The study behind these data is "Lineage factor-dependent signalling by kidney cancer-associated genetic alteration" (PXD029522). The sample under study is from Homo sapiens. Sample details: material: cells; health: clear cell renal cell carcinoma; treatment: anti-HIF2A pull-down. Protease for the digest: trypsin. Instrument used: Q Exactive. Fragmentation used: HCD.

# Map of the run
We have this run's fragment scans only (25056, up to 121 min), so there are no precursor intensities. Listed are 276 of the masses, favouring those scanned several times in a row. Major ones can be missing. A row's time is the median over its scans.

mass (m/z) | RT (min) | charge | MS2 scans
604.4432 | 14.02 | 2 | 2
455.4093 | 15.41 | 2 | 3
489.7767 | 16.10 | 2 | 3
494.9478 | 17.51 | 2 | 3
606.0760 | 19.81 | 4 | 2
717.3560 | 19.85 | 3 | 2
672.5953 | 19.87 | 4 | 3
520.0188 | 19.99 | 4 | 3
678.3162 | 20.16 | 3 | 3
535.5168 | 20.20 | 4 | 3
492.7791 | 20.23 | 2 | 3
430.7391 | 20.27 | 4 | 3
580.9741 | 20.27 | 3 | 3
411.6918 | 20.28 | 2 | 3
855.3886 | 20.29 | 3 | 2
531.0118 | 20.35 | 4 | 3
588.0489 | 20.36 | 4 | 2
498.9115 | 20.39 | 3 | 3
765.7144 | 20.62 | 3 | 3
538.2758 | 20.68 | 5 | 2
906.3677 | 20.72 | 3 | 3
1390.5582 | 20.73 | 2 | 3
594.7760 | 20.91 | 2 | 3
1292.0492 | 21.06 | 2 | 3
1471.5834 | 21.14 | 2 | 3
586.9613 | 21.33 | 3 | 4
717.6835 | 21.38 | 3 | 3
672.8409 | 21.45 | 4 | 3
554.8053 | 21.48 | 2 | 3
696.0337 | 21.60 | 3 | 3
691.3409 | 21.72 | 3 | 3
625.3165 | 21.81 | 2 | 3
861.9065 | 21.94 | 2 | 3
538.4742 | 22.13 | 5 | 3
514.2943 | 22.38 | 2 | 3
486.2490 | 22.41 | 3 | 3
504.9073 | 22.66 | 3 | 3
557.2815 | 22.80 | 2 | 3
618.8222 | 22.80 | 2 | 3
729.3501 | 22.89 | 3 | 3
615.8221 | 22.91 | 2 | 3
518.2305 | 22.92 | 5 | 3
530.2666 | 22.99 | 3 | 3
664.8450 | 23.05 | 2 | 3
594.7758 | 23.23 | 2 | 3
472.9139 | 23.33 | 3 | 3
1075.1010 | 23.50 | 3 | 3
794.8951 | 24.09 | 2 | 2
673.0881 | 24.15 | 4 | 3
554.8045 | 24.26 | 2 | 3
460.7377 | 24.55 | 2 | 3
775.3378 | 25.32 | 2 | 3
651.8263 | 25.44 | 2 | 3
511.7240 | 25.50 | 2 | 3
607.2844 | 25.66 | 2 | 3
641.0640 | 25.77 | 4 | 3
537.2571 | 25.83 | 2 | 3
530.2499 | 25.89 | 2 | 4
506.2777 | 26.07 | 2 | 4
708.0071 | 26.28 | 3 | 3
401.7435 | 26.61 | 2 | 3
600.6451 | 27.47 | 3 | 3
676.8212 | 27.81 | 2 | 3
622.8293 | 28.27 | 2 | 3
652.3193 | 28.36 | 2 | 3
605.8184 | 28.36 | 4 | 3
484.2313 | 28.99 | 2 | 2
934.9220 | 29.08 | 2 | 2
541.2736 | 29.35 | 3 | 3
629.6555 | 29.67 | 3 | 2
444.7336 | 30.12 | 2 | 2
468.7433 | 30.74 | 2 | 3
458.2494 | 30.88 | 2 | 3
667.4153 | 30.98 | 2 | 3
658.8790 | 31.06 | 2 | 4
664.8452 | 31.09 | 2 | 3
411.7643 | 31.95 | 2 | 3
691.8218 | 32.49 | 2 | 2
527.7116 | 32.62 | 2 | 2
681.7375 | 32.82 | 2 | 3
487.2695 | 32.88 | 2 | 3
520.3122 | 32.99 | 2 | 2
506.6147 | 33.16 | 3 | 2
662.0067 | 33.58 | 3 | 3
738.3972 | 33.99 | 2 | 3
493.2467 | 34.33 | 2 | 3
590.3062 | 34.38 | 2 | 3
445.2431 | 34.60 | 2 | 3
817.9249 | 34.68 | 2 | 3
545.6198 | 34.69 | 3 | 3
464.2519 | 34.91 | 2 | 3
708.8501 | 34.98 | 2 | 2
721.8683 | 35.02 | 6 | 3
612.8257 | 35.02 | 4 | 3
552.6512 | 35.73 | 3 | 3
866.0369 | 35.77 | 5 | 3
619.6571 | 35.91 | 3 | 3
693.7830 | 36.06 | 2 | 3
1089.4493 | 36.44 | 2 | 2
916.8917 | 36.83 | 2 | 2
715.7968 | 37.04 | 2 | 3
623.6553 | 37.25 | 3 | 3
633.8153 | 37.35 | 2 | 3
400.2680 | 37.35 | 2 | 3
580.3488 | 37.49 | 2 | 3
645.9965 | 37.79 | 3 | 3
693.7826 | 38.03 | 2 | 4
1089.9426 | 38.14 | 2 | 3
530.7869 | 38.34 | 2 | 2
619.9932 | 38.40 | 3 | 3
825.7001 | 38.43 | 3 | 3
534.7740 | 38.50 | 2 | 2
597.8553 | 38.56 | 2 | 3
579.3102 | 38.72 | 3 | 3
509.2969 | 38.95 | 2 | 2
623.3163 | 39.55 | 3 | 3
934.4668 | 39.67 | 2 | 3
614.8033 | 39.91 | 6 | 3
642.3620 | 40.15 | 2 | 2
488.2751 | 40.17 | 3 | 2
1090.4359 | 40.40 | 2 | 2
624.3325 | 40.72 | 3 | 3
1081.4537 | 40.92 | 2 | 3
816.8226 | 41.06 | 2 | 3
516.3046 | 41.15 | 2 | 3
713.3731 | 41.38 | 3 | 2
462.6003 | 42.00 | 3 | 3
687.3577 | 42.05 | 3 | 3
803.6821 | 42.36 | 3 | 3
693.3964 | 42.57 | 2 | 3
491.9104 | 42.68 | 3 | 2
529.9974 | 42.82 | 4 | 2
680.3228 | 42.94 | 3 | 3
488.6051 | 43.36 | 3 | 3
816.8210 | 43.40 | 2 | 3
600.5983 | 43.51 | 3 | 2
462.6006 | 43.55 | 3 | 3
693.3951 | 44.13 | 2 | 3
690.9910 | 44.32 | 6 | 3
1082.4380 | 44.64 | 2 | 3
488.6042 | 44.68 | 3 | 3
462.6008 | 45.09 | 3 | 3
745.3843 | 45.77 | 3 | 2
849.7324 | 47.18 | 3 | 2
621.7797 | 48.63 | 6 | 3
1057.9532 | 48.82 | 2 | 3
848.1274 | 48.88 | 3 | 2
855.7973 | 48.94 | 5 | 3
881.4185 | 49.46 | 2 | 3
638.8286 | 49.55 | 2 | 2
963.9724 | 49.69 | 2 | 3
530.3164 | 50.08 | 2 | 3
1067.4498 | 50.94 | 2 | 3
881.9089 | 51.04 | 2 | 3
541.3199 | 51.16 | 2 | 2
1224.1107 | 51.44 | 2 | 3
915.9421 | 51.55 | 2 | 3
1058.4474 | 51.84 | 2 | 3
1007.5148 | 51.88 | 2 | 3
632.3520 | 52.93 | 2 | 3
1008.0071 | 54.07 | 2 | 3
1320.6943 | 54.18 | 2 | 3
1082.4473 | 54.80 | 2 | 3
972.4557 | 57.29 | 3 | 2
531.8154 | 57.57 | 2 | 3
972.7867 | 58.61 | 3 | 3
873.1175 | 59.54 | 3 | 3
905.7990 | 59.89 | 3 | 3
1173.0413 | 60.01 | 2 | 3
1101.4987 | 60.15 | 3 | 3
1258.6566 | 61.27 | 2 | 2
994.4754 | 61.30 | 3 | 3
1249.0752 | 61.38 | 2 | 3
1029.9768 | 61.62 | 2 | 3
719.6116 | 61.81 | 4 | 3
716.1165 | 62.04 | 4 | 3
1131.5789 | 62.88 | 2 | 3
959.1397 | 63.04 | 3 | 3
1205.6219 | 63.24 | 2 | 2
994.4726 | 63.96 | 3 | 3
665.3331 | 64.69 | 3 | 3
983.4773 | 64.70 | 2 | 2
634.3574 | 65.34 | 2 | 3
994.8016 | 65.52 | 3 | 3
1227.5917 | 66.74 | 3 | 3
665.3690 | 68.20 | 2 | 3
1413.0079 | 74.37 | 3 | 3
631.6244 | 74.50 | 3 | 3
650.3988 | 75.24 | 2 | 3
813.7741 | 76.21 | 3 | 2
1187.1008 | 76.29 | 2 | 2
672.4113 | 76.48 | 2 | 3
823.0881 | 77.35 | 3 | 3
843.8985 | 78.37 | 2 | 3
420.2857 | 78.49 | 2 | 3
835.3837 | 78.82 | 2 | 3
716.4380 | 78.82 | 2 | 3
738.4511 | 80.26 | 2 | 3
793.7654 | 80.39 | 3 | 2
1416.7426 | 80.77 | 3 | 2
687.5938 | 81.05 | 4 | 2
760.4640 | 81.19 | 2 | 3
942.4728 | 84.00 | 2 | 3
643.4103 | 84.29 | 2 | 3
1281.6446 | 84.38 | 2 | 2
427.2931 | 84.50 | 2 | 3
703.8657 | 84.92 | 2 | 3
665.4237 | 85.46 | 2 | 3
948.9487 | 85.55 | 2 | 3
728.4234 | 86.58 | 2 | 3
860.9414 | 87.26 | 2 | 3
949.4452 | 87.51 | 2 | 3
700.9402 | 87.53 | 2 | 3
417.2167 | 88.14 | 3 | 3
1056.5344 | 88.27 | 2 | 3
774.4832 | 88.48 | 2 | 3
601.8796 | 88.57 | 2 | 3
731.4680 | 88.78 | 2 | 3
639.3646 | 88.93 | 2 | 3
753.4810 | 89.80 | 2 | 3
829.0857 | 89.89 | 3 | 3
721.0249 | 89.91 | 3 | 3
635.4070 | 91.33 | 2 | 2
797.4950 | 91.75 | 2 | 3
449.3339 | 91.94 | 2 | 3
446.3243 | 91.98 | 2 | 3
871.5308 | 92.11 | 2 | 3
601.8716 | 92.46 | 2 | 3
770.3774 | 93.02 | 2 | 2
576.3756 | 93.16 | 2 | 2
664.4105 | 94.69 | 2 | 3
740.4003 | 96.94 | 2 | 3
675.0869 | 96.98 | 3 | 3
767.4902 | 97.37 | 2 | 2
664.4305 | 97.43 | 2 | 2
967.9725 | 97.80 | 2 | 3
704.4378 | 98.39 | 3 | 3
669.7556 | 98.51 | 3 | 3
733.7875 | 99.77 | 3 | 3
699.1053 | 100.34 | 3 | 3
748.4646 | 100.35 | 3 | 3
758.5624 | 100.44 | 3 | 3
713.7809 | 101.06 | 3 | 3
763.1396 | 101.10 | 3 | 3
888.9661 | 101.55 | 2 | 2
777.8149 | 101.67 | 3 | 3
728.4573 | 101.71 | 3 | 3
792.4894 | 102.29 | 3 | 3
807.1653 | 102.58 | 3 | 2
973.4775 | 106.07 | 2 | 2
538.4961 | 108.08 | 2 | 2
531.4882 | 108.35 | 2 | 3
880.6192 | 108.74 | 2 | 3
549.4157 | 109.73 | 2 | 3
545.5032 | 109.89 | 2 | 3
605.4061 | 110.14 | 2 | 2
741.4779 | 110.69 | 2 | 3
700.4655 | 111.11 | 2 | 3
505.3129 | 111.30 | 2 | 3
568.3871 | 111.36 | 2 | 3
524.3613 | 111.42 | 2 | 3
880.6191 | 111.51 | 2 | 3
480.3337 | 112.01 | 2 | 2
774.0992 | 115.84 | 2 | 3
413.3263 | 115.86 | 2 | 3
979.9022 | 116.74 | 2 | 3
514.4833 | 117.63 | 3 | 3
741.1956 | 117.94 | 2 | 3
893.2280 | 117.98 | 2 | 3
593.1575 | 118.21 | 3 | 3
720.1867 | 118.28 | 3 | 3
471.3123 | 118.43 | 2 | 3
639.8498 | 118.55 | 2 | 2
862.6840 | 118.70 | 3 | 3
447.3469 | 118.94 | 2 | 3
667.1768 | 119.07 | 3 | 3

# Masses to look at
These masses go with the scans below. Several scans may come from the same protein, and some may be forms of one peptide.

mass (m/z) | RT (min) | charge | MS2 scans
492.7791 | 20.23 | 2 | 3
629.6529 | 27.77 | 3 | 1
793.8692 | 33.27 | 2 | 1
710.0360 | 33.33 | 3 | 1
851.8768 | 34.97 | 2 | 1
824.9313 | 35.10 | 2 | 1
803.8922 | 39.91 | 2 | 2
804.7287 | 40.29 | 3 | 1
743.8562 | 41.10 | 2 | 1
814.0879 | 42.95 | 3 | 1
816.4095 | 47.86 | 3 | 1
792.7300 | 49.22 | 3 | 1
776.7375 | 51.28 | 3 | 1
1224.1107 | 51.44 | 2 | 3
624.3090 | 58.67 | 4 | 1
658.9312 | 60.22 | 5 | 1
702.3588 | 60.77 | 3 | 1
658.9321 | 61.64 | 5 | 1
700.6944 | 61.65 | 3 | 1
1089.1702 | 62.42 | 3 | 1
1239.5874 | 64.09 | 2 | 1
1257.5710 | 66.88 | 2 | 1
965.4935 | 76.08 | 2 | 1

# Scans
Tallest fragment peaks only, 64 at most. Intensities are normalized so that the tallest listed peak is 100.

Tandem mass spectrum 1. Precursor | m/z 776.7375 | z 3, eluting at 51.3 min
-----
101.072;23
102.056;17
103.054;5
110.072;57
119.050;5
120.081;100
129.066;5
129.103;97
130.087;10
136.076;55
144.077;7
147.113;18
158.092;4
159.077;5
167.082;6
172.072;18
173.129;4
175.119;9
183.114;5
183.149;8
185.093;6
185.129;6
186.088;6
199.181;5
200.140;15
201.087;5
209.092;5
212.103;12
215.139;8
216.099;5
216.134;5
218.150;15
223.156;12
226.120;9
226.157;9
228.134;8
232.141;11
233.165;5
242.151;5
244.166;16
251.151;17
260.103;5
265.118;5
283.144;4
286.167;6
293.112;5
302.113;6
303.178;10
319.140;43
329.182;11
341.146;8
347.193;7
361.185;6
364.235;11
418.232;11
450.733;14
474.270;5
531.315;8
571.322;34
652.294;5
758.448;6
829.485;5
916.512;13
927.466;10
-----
Best match: NGFIQSLKD[-18.0106]DPSQSANLLAEAK (prob. 10%); NGFIQSLKDD[-18.0106]PSQSANLLAEAK (prob. 10%); NGFIQS[-18.0106]LKDDPSQSANLLAEAK (prob. 10%); NGFIQSLKDDPS[-18.0106]QSANLLAEAK (prob. 5%)
Localization is not certain.
Matched peaks (best match):
120.081,immonium F
129.103,y1-H2O
319.140,b3
101.072,immonium Q
172.072,b2
147.113,y1
102.056,immonium E
200.140,y2-H2O
218.150,y2
916.512,y9
418.232,y4
329.182,y3-H2O
130.087,y1-NH3
341.146,int(KD[-18.0106]D)
531.315,y5
347.193,y3
144.077,a2
302.113,b3-NH3
758.448,y7
829.485,y8

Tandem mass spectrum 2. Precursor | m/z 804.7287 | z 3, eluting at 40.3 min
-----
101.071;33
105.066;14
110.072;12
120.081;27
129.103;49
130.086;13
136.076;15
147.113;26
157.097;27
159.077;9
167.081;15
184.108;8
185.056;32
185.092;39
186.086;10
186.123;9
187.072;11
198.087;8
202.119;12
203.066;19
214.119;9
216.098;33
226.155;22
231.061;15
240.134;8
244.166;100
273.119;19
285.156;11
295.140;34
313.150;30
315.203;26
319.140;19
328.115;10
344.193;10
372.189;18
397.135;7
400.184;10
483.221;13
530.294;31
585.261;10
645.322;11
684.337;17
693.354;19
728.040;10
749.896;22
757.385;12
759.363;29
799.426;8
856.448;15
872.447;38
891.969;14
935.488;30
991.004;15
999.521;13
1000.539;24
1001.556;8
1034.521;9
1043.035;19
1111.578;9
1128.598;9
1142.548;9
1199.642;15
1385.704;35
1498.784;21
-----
Best match: DDPSQSANVLGEAQKLNDSQAPK (prob. 99%)
Matched peaks:
244.166,y2
129.103,y1-H2O
185.092,int(PS)
872.447,y8
1385.704,y13
295.140,int(PSQ-H2O)
101.071,immonium Q
216.098,int(SQ)
530.294,y5
935.488,y18²⁺
313.150,int(PSQ)
759.363,y7
157.097,int(PS-CO)
147.113,y1
315.203,y3
1000.539,y9
749.896,y14²⁺
226.155,y2-H2O
1498.784,y14
693.354,y13²⁺
203.066,a2
273.119,int(SAN)
1043.035,y20²⁺
372.189,int(SANV)
856.448,y16²⁺
167.081,int(PS-H2O)
991.004,y19-NH3²⁺
1199.642,y11
231.061,b2
891.969,y17²⁺
130.086,y1-NH3
999.521,y19²⁺
285.156,int(ANV)
645.322,y6
187.072,int(GE)
186.086,int(AN)
328.115,b3
728.040,y21³⁺
400.184,int(PSQS)
585.261,int(PSQSAN)
159.077,int(SA)
186.123,int(NV-CO)
214.119,int(NV)
1128.598,y10
1034.521,y20-NH3²⁺
1111.578,y10-NH3
799.426,y15²⁺
198.087,int(SQ-H2O)
397.135,b4-H2O

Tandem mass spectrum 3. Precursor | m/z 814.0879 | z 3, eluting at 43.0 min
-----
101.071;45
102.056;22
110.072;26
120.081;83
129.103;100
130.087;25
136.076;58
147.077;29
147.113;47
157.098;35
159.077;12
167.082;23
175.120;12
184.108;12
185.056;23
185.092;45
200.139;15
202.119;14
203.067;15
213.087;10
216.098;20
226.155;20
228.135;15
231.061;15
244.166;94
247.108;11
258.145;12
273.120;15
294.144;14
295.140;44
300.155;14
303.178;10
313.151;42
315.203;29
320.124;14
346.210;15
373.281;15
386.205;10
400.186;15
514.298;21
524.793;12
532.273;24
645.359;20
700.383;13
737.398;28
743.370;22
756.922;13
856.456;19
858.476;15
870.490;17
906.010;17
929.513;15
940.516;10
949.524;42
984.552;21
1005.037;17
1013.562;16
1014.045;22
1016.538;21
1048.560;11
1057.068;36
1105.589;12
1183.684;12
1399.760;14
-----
Best match: no peptide assigned

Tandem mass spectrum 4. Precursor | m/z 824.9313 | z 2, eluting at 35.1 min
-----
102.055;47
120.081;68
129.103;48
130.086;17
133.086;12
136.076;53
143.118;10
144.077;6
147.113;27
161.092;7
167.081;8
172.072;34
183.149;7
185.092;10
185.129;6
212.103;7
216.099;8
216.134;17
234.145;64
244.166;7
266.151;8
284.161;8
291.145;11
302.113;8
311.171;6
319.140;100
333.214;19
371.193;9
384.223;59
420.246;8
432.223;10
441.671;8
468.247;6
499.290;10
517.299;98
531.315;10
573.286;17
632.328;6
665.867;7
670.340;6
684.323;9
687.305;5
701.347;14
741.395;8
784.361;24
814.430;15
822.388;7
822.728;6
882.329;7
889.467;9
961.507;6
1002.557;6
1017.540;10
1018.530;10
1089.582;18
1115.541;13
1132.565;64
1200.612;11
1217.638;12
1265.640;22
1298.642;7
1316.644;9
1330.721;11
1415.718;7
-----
Best match: NGFIQSLKD[+14.0157]DPSVSK (prob. 55%); NGFIQSLK[+14.0157]DDPSVSK (prob. 35%)
Localization is not certain.
Matched peaks (best match):
319.140,b3
517.299,y5
120.081,immonium F
234.145,y2
1132.565,b10
129.103,y1-H2O
172.072,b2
147.113,y1
333.214,y3
1089.582,y10
130.086,y1-NH3
216.134,y2-H2O
1115.541,b10-NH3
1217.638,y11
1200.612,y11-NH3
1330.721,y12
291.145,a3
185.092,int(PS)
499.290,y5-H2O
1017.540,b9
432.223,b4
371.193,int(PSVS)
1316.644,b12
889.467,y8
420.246,y4
284.161,int(PSV)
266.151,int(PSV-H2O)
216.099,int(QS)
167.081,int(PS-H2O)
302.113,b3-NH3
665.867,y12²⁺
1298.642,b12-H2O
1415.718,b13
1002.557,y9
144.077,a2
632.328,y6

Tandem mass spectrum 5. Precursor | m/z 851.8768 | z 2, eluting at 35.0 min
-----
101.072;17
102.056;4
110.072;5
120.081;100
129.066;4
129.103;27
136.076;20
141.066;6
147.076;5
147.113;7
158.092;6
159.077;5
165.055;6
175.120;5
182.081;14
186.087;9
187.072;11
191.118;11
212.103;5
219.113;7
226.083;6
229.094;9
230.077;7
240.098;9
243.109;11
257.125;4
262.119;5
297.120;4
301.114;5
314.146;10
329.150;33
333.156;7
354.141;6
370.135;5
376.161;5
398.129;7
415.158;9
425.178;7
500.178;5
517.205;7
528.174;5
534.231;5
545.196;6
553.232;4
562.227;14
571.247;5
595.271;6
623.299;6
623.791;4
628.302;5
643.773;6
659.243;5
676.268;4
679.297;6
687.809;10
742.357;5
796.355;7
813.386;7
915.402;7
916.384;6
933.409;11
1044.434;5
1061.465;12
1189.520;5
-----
Best match: ADNNFNKEQQNAFY (prob. 99%)
Matched peaks:
120.081,immonium F
329.150,y2
136.076,immonium Y
101.072,immonium Q
182.081,y1
562.227,b5
1061.465,b9
191.118,int(AF-CO)
187.072,b2
243.109,int(QN)
933.409,b8
687.809,b12²⁺
314.146,int(QNA)
186.087,int(NA)
415.158,b4
229.094,int(NN)
333.156,int(NAF)
398.129,b4-NH3
219.113,int(AF)
915.402,b8-H2O
230.077,int(DN)
545.196,b5-NH3
916.384,b8-NH3
643.773,b11-NH3²⁺
679.297,b12-NH3²⁺
158.092,int(NA-CO)
595.271,b10²⁺
1189.520,b10
1044.434,b9-NH3
159.077,a2
659.243,b6-NH3
262.119,int(NF)
376.161,int(NNF)
301.114,b3
534.231,a5
676.268,b6
102.056,immonium E
257.125,int(QQ)

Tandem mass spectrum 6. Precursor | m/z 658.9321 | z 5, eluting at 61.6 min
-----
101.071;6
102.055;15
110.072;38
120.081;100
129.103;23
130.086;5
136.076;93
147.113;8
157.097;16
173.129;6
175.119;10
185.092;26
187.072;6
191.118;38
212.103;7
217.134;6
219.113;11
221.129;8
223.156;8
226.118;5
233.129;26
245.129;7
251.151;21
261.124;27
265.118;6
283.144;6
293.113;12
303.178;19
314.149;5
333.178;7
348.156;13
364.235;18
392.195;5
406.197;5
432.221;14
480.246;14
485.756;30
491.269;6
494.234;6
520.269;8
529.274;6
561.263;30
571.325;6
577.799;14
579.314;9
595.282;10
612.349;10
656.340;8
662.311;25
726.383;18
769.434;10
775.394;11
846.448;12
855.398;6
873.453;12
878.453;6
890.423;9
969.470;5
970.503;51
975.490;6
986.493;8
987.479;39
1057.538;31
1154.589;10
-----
Best match: ADNKFNKEQQNAFYEILHLPN[+0.9840]LTEEQR (prob. 90%)
Matched peaks:
120.081,immonium F
136.076,immonium Y
987.479,y8
110.072,immonium H
561.263,y4
662.311,y5
303.178,y2
364.235,int(ILH)
102.055,immonium E
432.221,y3
775.394,y6
175.119,y1
890.423,y7
101.071,immonium Q
187.072,b2
878.453,y14²⁺
314.149,int(QNA)
969.470,y8-H2O
406.197,int(YEI)

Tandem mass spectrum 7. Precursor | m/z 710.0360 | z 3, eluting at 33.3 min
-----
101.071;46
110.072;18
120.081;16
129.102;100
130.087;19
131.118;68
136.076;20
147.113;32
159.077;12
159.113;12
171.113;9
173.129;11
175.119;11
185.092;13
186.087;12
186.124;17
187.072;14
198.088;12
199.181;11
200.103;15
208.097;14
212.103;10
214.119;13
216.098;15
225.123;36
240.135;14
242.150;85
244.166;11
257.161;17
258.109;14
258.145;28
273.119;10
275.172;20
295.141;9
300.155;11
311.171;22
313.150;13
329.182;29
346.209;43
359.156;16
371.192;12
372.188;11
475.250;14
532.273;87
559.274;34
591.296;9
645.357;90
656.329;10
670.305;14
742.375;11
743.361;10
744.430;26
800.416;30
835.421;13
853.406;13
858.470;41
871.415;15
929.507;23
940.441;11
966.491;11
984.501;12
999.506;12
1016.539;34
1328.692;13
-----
Best match: IQSLKDDPSQSANVLGEAQK (prob. 99%)
Matched peaks:
129.102,y1-H2O
645.357,y6
532.273,y5
242.150,b2
101.071,immonium Q
346.209,y3
858.470,y8
225.123,b2-NH3
1016.539,y10
147.113,y1
800.416,b7
329.182,b3
258.145,y2-NH3
744.430,y7
929.507,y9
311.171,b3-H2O
275.172,y2
130.087,y1-NH3
186.124,int(NV-CO)
257.161,y2-H2O
359.156,int(KDD)
200.103,int(AQ)
216.098,int(QS)
258.109,int(GEA)
187.072,int(GE)
475.250,y4
214.119,int(NV)
1328.692,y13
313.150,int(PSQ)
185.092,int(PS)
984.501,b9
186.087,int(AN)
371.192,int(LGEA)
159.077,int(SA)
198.088,int(QS-H2O)
999.506,y10-NH3
742.375,b14²⁺
300.155,int(LGE)
372.188,int(SANV)
966.491,b9-H2O
273.119,int(SAN)
656.329,y13-NH3²⁺
295.141,int(PSQ-H2O)
591.296,b11-H2O²⁺
171.113,int(LG)

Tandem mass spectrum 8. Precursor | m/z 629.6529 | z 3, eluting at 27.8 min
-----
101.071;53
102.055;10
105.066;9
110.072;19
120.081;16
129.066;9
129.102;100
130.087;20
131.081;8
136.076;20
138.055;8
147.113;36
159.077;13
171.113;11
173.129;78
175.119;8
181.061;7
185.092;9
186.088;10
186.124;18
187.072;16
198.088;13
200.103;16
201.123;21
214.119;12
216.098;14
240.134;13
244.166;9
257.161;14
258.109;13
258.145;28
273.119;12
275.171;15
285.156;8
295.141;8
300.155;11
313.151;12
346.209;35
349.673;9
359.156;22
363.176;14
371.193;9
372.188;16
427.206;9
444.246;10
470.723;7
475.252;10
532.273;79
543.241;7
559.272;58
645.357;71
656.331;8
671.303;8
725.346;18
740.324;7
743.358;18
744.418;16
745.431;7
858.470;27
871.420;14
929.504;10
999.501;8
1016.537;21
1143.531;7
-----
Compared with scan 7, the neutral mass is about 241.15 Da lighter. The peaks in common include that scan's y2, y3, y4, y5, y6, y8, y9 and y10. Shifted by that mass: that scan's b7 to 559.272 (b5 here), b9 to 743.358 (b7 here).
Best match: SLKDDPSQSANVLGEAQK (prob. 99%)
Matched peaks:
129.102,y1-H2O
532.273,y5
173.129,a2
645.357,y6
559.272,b5
101.071,immonium Q
147.113,y1
346.209,y3
258.145,y2-NH3
858.470,y8
359.156,int(KDD)
1016.537,y10
201.123,b2
130.087,y1-NH3
743.358,b7
725.346,b7-H2O
186.124,int(NV-CO)
187.072,int(GE)
200.103,int(AQ)
372.188,int(SANV)
275.171,y2
216.098,int(SQ)
257.161,y2-H2O
363.176,b7-H2O²⁺
871.420,b8
159.077,int(SA)
258.109,int(GEA)
198.088,int(SQ-H2O)
273.119,int(SAN)
313.151,int(PSQ)
214.119,int(NV)
300.155,int(LGE)
171.113,int(LG)
102.055,immonium E
929.504,y9
475.252,y4
186.088,int(AN)
444.246,b4
185.092,int(PS)
371.193,int(LGEA)
427.206,b8-H2O²⁺
656.331,b6
295.141,int(PSQ-H2O)
131.081,int(SA-CO)
285.156,int(ANV)
470.723,b9-H2O²⁺
1143.531,b11

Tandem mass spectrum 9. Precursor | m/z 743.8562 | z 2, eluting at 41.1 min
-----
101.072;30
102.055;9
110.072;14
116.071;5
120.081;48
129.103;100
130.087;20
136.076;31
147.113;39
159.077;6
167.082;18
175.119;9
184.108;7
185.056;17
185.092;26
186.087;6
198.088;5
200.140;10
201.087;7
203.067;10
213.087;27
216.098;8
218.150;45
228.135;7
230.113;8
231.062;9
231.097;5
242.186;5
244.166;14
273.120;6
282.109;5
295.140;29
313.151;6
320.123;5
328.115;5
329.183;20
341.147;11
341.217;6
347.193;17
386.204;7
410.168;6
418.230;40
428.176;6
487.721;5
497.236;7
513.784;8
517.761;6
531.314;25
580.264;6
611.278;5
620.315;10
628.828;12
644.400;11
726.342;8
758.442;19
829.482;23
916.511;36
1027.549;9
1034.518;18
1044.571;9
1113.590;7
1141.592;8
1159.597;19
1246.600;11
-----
Best match: DDPS[+27.9949]QSANLLAEAK (prob. 90%)
Matched peaks:
129.103,y1-H2O
218.150,y2
418.230,y4
147.113,y1
916.511,y9
101.072,immonium Q
213.087,int(DP)
185.092,int(DP-CO)
531.314,y5
829.482,y8
130.087,y1-NH3
329.183,y3-H2O
1159.597,y11
758.442,y7
347.193,y3
628.828,y12²⁺
341.147,int(PS[+27.9949]Q)
644.400,y6
620.315,y12-NH3²⁺
203.067,a2
200.140,y2-H2O
1044.571,y10
1027.549,y10-NH3
231.062,b2
102.055,immonium E
216.098,int(QS)
1141.592,y11-H2O
513.784,y10-H2O²⁺
228.135,int(NL)
386.204,int(SANL)
201.087,int(AE)
428.176,int(PS[+27.9949]QS)
159.077,int(SA)
273.120,int(SAN)
341.217,int(NLL)
186.087,int(AN)
198.088,int(QS-H2O)
328.115,b3

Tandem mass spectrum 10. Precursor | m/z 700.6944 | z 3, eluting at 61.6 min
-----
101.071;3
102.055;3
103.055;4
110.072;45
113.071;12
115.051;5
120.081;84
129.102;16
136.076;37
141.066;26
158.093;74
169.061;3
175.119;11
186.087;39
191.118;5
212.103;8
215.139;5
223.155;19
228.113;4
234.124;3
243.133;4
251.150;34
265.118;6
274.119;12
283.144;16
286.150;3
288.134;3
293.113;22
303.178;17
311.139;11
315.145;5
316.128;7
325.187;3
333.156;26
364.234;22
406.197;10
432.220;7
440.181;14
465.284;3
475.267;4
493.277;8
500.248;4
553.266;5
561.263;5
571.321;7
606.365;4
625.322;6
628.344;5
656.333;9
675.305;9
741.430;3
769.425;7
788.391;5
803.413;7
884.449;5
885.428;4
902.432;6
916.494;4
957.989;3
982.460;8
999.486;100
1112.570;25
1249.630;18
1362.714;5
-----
Best match: NAFYEILHLPNLNEEQR (prob. 99%)
Matched peaks:
999.486,y8
120.081,immonium F
158.093,a2
110.072,immonium H
186.087,b2
136.076,immonium Y
251.150,int(LH)
333.156,b3
1112.570,y9
364.234,int(ILH)
293.113,int(YE)
223.155,int(LH-CO)
1249.630,y10
303.178,y2
283.144,int(FY-CO)
440.181,int(FYE)
175.119,y1
311.139,int(FY)
406.197,int(YEI)
675.305,y5
982.460,y8-NH3
493.277,int(EILH)
212.103,int(PN)
316.128,b3-NH3
432.220,y3
625.322,y10²⁺
902.432,y7
265.118,int(YE-CO)
553.266,int(FYEI)
1362.714,y11
315.145,b3-H2O
884.449,y14²⁺
788.391,y6
215.139,int(EI-CO)
561.263,y4
500.248,y8²⁺
243.133,int(EI)
325.187,int(LPN)
957.989,y15²⁺
102.055,immonium E
101.071,immonium Q
286.150,y2-NH3
169.061,b2-NH3

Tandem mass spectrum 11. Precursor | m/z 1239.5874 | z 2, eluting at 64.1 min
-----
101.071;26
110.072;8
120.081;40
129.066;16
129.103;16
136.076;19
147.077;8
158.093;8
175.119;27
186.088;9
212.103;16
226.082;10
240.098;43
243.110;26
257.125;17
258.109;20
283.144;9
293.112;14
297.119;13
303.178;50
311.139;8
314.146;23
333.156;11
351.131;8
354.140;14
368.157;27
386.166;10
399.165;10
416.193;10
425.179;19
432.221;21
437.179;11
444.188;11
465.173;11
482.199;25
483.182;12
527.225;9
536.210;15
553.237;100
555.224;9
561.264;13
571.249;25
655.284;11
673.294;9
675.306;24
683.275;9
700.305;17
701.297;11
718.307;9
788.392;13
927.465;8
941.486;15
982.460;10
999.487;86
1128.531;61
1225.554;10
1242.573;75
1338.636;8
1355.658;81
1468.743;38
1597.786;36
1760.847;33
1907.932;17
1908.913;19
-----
Best match: unassigned

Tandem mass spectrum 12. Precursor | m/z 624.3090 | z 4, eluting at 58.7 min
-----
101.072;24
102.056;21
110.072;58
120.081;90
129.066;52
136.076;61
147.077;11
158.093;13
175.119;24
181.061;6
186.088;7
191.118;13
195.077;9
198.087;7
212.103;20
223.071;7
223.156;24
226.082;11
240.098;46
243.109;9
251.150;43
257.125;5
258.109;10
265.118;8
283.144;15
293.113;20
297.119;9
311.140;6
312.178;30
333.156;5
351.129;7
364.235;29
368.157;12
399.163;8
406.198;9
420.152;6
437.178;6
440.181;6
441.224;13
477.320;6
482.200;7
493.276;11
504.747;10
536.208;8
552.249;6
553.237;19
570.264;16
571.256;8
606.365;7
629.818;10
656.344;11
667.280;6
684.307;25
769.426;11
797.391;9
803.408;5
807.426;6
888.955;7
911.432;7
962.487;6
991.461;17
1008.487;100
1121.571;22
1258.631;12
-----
Best match: EQQNAFYEILHLPNLTEEQR plus a sodium ion in place of a proton (+21.982 Da), site not determined (prob. 90%)
Matched peaks:
1008.487,y8
120.081,immonium F
136.076,immonium Y
110.072,immonium H
240.098,b2-H2O
684.307,y5
101.072,immonium Q
175.119,y1
1121.571,y9
102.056,a1
553.237,b5-H2O
991.461,y8-NH3
158.093,y1-NH3
368.157,b3-H2O
1258.631,y10
258.109,b2
629.818,y10²⁺
504.747,y8²⁺
243.109,int(QN)
797.391,y6
571.256,b5
911.432,y7
888.955,y14²⁺
482.200,b4-H2O
437.178,y3-NH3
962.487,y15²⁺
667.280,y5-NH3
807.426,y13²⁺

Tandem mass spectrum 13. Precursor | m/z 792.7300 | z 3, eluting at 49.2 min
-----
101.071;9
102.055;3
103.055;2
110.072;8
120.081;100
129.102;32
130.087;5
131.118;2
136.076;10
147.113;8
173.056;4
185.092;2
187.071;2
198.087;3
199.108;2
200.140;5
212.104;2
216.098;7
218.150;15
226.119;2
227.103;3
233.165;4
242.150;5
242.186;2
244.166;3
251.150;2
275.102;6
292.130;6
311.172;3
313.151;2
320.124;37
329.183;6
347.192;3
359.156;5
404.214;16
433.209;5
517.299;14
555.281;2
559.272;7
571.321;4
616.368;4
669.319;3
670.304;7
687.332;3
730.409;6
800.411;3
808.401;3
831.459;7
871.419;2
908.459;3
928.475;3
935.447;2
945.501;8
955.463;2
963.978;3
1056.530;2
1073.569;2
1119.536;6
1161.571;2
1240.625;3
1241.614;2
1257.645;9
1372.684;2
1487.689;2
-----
Best match: NGFIQSLKDDPSQS[+27.9949]TNVLGEAK (prob. 40%)
Matched peaks:
120.081,immonium F
129.102,y1-H2O
404.214,y4
218.150,y2
517.299,y5
101.071,immonium Q
147.113,y1
216.098,int(QS)
831.459,y8
329.183,y3-H2O
730.409,y7
200.140,y2-H2O
242.150,int(IQ)
130.087,y1-NH3
359.156,int(KDD)
616.368,y6
963.978,y18-H2O²⁺
198.087,int(QS-H2O)
1240.625,y12-H2O
687.332,y13²⁺
347.192,y3
928.475,y9-H2O
102.055,immonium E
1161.571,y11
1056.530,y10-H2O
313.151,int(PSQ)
242.186,int(LK)
187.071,int(GE)
185.092,int(PS)

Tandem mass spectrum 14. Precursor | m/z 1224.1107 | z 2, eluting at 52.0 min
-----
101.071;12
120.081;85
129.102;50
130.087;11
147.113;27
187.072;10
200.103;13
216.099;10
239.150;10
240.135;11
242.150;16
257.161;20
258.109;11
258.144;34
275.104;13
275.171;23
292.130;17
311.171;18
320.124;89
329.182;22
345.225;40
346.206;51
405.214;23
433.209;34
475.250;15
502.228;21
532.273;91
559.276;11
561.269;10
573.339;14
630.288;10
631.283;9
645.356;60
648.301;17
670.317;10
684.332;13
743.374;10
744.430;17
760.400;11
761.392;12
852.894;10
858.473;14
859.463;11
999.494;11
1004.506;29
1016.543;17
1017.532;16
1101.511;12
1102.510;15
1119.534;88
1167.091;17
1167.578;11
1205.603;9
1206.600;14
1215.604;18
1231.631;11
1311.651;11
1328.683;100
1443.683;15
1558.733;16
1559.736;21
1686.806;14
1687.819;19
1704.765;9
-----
Compared with scan 7, the neutral mass is about 319.12 Da heavier. The peaks in common include scan 7's y3, y4, y5, y6, y7, y8, y10 and y13. Shifted by that mass: that scan's b2 to 561.269 (b5 here), b3 to 648.301 (b6 here), b7 to 1119.534 (b10 here).
Best match: N[+0.9840]GFIQSLKDDPSQSANVLGEAQK (prob. 99%)
Matched peaks:
1328.683,y13
532.273,y5
320.124,b3
1119.534,b10
120.081,immonium F
645.356,y6
346.206,y3
129.102,y1-H2O
258.144,y2-NH3
433.209,b4
1004.506,b9
147.113,y1
275.171,y2
405.214,a4
329.182,y3-NH3
1559.736,y15 M+1
257.161,y2-H2O
1687.819,y16 M+1
1215.604,p-NH3²⁺
292.130,a3
1016.543,y10
744.430,y7
648.301,b6
1558.733,y15
242.150,int(IQ)
475.250,y4
1102.510,b10-NH3
858.473,y8
1686.806,y16
200.103,int(AQ)
101.071,immonium Q
761.392,b7
1101.511,b10-H2O
258.109,int(GEA)
1311.651,y13-NH3
1231.631,y12
130.087,y1-NH3
561.269,b5
630.288,b6-H2O
743.374,b7-H2O
187.072,int(GE)
216.099,int(QS)
631.283,b6-NH3

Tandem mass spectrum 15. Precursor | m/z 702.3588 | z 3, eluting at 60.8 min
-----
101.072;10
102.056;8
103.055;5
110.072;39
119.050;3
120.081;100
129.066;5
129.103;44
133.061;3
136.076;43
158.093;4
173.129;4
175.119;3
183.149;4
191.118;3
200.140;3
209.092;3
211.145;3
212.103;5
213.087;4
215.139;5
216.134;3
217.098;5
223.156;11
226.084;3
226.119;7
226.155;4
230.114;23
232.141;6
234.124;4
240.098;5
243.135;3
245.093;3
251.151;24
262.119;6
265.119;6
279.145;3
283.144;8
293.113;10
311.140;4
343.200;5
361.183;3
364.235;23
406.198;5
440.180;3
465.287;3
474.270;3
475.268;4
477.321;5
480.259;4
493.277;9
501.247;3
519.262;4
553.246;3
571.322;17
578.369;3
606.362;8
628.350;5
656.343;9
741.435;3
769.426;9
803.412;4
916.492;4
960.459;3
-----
Best match: FNKEQQNAFYEILHLPN (prob. 75%)
Matched peaks:
120.081,immonium F
136.076,immonium Y
110.072,immonium H
251.151,int(LH)
364.235,int(ILH)
230.114,y2
223.156,int(LH-CO)
101.072,immonium Q
293.113,int(YE)
493.277,int(EILH)
283.144,int(FY-CO)
102.056,immonium E
262.119,b2
265.119,int(YE-CO)
212.103,y2-H2O
406.198,int(YEI)
477.321,int(ILHL)
215.139,int(EI-CO)
343.200,y3
519.262,b4
234.124,a2
183.149,int(LP-CO)
311.140,int(FY)
213.087,y2-NH3
480.259,y4
960.459,b8
133.061,y1
245.093,b2-NH3
243.135,int(EI)
501.247,b4-H2O
211.145,int(LP)

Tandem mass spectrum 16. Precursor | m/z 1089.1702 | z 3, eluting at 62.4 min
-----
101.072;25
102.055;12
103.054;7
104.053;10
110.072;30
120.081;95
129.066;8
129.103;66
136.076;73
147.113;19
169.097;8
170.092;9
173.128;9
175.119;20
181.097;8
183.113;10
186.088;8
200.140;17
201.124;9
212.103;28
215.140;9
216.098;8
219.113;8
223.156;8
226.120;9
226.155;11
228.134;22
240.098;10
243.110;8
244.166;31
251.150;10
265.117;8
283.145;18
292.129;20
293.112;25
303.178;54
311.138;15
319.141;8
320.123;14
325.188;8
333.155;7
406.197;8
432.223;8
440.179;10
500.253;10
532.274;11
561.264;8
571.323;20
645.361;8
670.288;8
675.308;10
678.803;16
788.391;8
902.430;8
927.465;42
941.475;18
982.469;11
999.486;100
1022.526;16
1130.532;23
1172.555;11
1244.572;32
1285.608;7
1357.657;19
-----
Best match: AD[-18.0106]NNFNKEQQNAFYEILNMPNLNEEQR (prob. 25%); ADNNFNKE[-18.0106]QQNAFYEILNMPNLNEEQR (prob. 10%)
Localization is not certain.
Matched peaks (best match):
999.486,y8
120.081,immonium F
136.076,immonium Y
303.178,y2
1244.572,y10
212.103,int(PN)
293.112,int(YE)
101.072,immonium Q
1130.532,y9
228.134,int(LN)
175.119,y1
1357.657,y11
283.145,int(FY-CO)
200.140,int(LN-CO)
678.803,b12²⁺
311.138,int(FY)
102.055,immonium E
982.469,y8-NH3
500.253,y8²⁺
104.053,immonium M
675.308,y5
432.223,y3
186.088,int(NA)
670.288,b12-NH3²⁺
325.188,int(PNL)
219.113,int(AF)
561.264,y4
902.430,y7
265.117,int(YE-CO)
406.197,int(YEI)
788.391,y6
243.110,int(QN)
333.155,int(NAF)

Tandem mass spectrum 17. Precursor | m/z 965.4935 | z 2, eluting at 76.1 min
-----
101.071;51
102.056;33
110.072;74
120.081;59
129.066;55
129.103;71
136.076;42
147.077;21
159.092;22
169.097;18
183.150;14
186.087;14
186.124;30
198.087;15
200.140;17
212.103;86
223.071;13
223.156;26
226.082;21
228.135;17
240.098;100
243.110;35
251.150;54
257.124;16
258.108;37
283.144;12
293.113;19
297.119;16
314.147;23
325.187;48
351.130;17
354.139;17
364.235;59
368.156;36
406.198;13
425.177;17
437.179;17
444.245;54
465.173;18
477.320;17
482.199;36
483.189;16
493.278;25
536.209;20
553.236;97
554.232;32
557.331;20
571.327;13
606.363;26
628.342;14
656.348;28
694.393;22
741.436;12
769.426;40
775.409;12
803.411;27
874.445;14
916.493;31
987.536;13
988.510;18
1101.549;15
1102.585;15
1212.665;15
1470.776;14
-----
Compared with scan 12, this peptide measures about 564.23 Da lighter. Shared peaks include scan 12's b2. Shifted by that mass: that scan's y8 to 444.245 (y4 here), y9 to 557.331 (y5 here), y10 to 694.393 (y6 here).
Best match: EQQNAFYEILHLPNLT (prob. 90%)
Matched peaks:
240.098,b2-H2O
553.236,b5-H2O
110.072,immonium H
120.081,immonium F
364.235,int(ILH)
444.245,y4
101.071,immonium Q
325.187,int(LPN)
136.076,immonium Y
258.108,b2
368.156,b3-H2O
482.199,b4-H2O
102.056,a1
493.278,int(EILH)
314.147,int(QNA)
694.393,y6
557.331,y5
477.320,int(ILHL)
483.189,b4-NH3
1212.665,y10
406.198,int(YEI)

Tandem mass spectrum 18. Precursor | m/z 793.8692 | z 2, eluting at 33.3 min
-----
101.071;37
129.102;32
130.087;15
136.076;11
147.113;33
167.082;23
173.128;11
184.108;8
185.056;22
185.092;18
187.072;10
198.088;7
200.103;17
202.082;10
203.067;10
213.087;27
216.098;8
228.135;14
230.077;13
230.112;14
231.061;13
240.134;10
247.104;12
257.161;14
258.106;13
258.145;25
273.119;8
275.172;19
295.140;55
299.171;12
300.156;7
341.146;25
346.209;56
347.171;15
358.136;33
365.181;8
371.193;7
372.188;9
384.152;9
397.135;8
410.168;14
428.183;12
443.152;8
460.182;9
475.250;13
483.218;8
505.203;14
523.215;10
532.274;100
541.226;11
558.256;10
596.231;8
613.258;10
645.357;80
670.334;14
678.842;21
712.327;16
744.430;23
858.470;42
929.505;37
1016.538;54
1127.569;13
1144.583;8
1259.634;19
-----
Against scan 8, the neutral mass is about 300.21 Da lighter. Recurring here: scan 8's y2, y3, y4, y5, y6, y8, y9 and y10.
Best match: DDPS[+27.9949]QSANVLGEAQK (prob. 90%)
Matched peaks:
532.274,y5
645.357,y6
346.209,y3
1016.538,y10
858.470,y8
101.071,immonium Q
929.505,y9
147.113,y1
129.102,y1-H2O
213.087,int(DP)
258.145,y2-NH3
341.146,int(PS[+27.9949]Q)
744.430,y7
678.842,y13²⁺
1259.634,y12
275.172,y2
185.092,int(DP-CO)
200.103,int(AQ)
130.087,y1-NH3
257.161,y2-H2O
670.334,y13-NH3²⁺
475.250,y4
1127.569,y11-NH3
231.061,b2
203.067,a2
613.258,int(PS[+27.9949]QSAN)
187.072,int(GE)
372.188,int(SANV)
273.119,int(SAN)
216.098,int(QS)
371.193,int(LGEA)
300.156,int(LGE)
198.088,int(QS-H2O)

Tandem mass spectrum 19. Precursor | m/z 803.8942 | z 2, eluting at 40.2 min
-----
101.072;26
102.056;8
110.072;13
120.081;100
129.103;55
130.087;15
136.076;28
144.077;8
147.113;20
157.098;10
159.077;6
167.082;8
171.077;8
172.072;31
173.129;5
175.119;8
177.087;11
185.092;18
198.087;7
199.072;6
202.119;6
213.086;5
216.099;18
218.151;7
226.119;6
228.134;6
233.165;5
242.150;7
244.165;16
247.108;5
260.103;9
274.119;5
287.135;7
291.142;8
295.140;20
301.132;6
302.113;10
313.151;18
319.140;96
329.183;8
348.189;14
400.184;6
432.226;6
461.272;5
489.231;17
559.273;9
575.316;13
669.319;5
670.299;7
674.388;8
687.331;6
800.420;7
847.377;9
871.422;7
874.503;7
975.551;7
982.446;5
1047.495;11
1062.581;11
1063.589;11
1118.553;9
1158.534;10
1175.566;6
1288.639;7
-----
Best match: NGFIQSLKDDPSQSA (prob. 99%)
Matched peaks:
120.081,immonium F
319.140,b3
172.072,b2
101.072,immonium Q
295.140,int(PSQ-H2O)
216.099,int(QS)
313.151,int(PSQ)
185.092,int(PS)
489.231,y5
177.087,y2
1047.495,y10
157.098,int(PS-CO)
302.113,b3-NH3
1158.534,y11-NH3
1118.553,b10
847.377,y8
329.183,int(IQS)
291.142,a3
167.082,int(PS-H2O)
144.077,a2
287.135,y3-H2O
1288.639,y12
242.150,int(IQ)
198.087,int(QS-H2O)
400.184,int(PSQS)
432.226,b4
301.132,b3-H2O
159.077,y2-H2O
213.086,int(DP)

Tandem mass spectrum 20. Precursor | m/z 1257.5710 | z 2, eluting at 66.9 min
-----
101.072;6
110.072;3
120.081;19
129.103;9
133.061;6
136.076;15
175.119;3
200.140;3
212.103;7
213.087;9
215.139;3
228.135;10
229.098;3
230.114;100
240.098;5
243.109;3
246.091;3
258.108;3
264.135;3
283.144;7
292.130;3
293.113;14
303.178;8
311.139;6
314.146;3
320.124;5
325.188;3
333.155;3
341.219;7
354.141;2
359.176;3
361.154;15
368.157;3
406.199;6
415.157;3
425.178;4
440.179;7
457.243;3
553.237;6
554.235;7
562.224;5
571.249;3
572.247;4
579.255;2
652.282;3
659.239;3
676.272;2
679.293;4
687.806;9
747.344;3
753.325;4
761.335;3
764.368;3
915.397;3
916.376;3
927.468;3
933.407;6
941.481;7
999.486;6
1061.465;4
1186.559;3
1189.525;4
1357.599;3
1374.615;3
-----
Compared with scan 5, the neutral mass is about 811.39 Da heavier. Shared peaks include that scan's b4, b5, b6, b8, b9, b10 and b12²⁺.
Best match: ADNNFNKEQQNAFYEILNMPN (prob. 99%)
Matched peaks:
230.114,y2
120.081,immonium F
361.154,y3
136.076,immonium Y
293.113,int(YE)
228.135,int(LN)
687.806,b12²⁺
213.087,y2-NH3
341.219,int(ILN)
283.144,int(FY-CO)
440.179,int(FYE)
212.103,y2-H2O
311.139,int(FY)
133.061,y1
101.072,immonium Q
933.407,b8
406.199,int(YEI)
562.224,b5
240.098,int(EQ-H2O)
1061.465,b9
679.293,b12-NH3²⁺
1189.525,b10
333.155,int(NAF)
571.249,y5-NH3
1374.615,b12
314.146,int(QNA)
415.157,b4
359.176,int(LNM)
243.109,int(QN)
652.282,b11²⁺
246.091,int(NM)
200.140,int(LN-CO)
761.335,b13²⁺
915.397,b8-H2O
916.376,b8-NH3
659.239,b6-NH3
258.108,int(EQ)
676.272,b6

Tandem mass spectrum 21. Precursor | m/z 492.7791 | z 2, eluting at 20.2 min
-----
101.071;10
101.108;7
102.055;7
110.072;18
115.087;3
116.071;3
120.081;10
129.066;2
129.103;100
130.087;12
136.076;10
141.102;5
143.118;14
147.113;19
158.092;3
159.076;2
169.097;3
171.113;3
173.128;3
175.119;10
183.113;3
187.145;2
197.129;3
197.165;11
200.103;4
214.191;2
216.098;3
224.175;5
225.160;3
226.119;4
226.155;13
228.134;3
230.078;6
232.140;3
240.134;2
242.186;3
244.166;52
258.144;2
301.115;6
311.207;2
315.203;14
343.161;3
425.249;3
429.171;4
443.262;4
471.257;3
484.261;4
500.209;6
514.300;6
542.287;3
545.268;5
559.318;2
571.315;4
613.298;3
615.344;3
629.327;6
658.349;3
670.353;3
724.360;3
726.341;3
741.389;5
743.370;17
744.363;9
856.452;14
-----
Best match: KLNDAQAPK (prob. 99%)
Matched peaks:
129.103,y1-H2O
244.166,y2
147.113,y1
743.370,y7
315.203,y3
856.452,y8
226.155,y2-H2O
130.087,y1-NH3
101.071,immonium Q
101.108,a1
301.115,int(NDA)
629.327,y6
514.300,y5
741.389,b7
224.175,b2-H2O
429.171,int(NDAQ)
484.261,p-NH3²⁺
443.262,y4
343.161,int(LND)
471.257,b4
724.360,b7-NH3
225.160,b2-NH3
242.186,b2
670.353,b6
726.341,y7-NH3
425.249,y4-H2O
214.191,a2

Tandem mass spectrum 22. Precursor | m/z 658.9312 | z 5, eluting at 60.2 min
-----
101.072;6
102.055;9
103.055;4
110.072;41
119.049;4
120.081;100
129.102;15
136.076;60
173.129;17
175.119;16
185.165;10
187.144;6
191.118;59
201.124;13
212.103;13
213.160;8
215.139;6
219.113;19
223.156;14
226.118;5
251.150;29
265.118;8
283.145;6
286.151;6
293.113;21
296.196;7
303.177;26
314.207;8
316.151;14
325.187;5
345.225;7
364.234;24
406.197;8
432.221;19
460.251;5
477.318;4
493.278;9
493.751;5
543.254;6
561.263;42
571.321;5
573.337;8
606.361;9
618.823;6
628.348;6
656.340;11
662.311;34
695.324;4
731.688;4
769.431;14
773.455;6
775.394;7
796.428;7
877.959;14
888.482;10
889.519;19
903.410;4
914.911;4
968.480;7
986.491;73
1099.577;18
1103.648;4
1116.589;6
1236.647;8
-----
Best match: ADNKFNKEQQN[+0.9840]AFYEILHLPNLTEEQR (prob. 35%); ADN[+0.9840]KFNKEQQNAFYEILHLPNLTEEQR (prob. 25%); ADNKFN[+0.9840]KEQQNAFYEILHLPNLTEEQR (prob. 25%); ADNKFNKEQQ[+0.9840]NAFYEILHLPNLTEEQR (prob. 5%)
Localization is not certain.
Matched peaks (best match):
120.081,immonium F
986.491,y8
136.076,immonium Y
191.118,int(AF-CO)
561.263,y4
110.072,immonium H
662.311,y5
251.150,int(LH)
303.177,y2
364.234,int(ILH)
293.113,int(YE)
219.113,int(AF)
432.221,y3
1099.577,y9
175.119,y1
223.156,int(LH-CO)
877.959,y14²⁺
212.103,int(PN)
493.278,int(EILH)
102.055,immonium E
406.197,int(YEI)
265.118,int(YE-CO)
968.480,y8-H2O
796.428,y13²⁺
775.394,y6
286.151,y2-NH3
618.823,y10²⁺
215.139,int(LT)
101.072,immonium Q
543.254,y4-H2O
187.144,int(LT-CO)
325.187,int(LPN)
493.751,y8²⁺
477.318,int(ILHL)
914.911,b15²⁺
695.324,b12²⁺

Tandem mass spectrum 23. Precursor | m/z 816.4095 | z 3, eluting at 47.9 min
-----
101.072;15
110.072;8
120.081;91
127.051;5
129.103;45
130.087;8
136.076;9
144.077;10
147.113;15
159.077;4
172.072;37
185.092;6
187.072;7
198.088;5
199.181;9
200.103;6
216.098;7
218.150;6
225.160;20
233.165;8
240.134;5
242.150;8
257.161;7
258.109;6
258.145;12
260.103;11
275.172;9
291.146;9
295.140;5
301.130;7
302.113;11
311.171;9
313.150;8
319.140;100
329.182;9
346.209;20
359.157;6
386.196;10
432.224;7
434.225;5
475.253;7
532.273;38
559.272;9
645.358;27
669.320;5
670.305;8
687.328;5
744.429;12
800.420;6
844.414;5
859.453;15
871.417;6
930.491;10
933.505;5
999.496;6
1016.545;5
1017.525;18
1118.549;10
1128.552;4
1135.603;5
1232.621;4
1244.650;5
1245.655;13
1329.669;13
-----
Same neutral mass as scan 14, at another charge, but 4 min earlier. A modification may sit on another residue here, which would move the fragments between the two sites. The peaks in common include that scan's y1, y2, y3, y4, y5, y6 and y7.
Best match: NGFIQSLKDDPSQSAN[+0.9840]VLGEAQK (prob. 99%)
Matched peaks:
319.140,b3
120.081,immonium F
129.103,y1-H2O
532.273,y5
172.072,b2
645.358,y6
346.209,y3
1017.525,y10
101.072,immonium Q
147.113,y1
859.453,y8
1329.669,y13
258.145,y2-NH3
744.429,y7
302.113,b3-NH3
1118.549,b10
144.077,a2
930.491,y9
275.172,y2
329.182,y3-NH3
291.146,a3
242.150,int(IQ)
130.087,y1-NH3
313.150,int(PSQ)
432.224,b4
216.098,int(QS)
257.161,y2-H2O
301.130,b3-H2O
187.072,int(AN[+0.9840])
475.253,y4
359.157,int(KDD)
200.103,int(AQ)
185.092,int(PS)
258.109,int(GEA)
295.140,int(PSQ-H2O)
844.414,y16²⁺
198.088,int(QS-H2O)
1232.621,y12
159.077,int(SA)
1128.552,y11-NH3

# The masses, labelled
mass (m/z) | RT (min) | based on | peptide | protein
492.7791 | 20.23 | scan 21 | KLNDAQAPK | spa of Staphylococcus aureus, a contaminant
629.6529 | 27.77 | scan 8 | SLKDDPSQSANVLGEAQK | spa of Staphylococcus aureus, a contaminant
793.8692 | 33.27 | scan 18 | DDPS[+27.9949]QSANVLGEAQK | spa of Staphylococcus aureus, a contaminant
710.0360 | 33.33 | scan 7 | IQSLKDDPSQSANVLGEAQK | spa of Staphylococcus aureus, a contaminant
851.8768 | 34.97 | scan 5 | ADNNFNKEQQNAFY | spa of Staphylococcus aureus, a contaminant
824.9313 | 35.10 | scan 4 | NGFIQSLKD[+14.0157]DPSVSK (site uncertain) | spa of Staphylococcus aureus, a contaminant
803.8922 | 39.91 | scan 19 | NGFIQSLKDDPSQSA | spa of Staphylococcus aureus, a contaminant
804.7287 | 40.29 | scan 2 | DDPSQSANVLGEAQKLNDSQAPK | spa of Staphylococcus aureus, a contaminant
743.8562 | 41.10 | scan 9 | DDPS[+27.9949]QSANLLAEAK | spa of Staphylococcus aureus, a contaminant
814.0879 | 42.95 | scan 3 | unknown | -
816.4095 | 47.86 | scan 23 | NGFIQSLKDDPSQSAN[+0.9840]VLGEAQK | spa of Staphylococcus aureus, a contaminant
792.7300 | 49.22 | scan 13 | NGFIQSLKDDPSQS[+27.9949]TNVLGEAK (only a guess) | spa of Staphylococcus aureus, a contaminant, if the peptide is right
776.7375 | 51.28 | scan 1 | NGFIQSLKD[-18.0106]DPSQSANLLAEAK (only a guess) | spa of Staphylococcus aureus, a contaminant, if the peptide is right
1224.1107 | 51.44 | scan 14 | N[+0.9840]GFIQSLKDDPSQSANVLGEAQK | spa of Staphylococcus aureus, a contaminant
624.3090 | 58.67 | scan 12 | EQQNAFYEILHLPNLTEEQR with a sodium ion in place of a proton (+21.982 Da) (unlocalised) | spa of Staphylococcus aureus, a contaminant
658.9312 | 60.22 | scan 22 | ADNKFNKEQQN[+0.9840]AFYEILHLPNLTEEQR (site uncertain) | spa of Staphylococcus aureus, a contaminant
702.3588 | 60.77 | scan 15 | FNKEQQNAFYEILHLPN (uncertain) | spa of Staphylococcus aureus, a contaminant, if the peptide is right
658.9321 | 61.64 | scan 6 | ADNKFNKEQQNAFYEILHLPN[+0.9840]LTEEQR | spa of Staphylococcus aureus, a contaminant
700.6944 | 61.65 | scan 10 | NAFYEILHLPNLNEEQR | spa of Staphylococcus aureus, a contaminant
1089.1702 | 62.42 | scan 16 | AD[-18.0106]NNFNKEQQNAFYEILNMPNLNEEQR (only a guess) | spa of Staphylococcus aureus, a contaminant, if the peptide is right
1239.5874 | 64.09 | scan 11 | unknown | -
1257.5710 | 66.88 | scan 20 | ADNNFNKEQQNAFYEILNMPN | spa of Staphylococcus aureus, a contaminant
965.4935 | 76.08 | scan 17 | EQQNAFYEILHLPNLT | spa of Staphylococcus aureus, a contaminant

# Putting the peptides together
- Scans 2, 4, 5, 6, 7, 8, 9, 10, 12, 14, 17, 18, 19, 20, 21, 22 and 23: 15 peptides of Immunoglobulin G-binding protein A (spa, P38507, Staphylococcus aureus), a common contaminant. These scans cover residues 62-92, 154-174, 189-202, 222-238 and 261-311 of its 508 residues. Scans 1, 13, 15 and 16 may belong here too.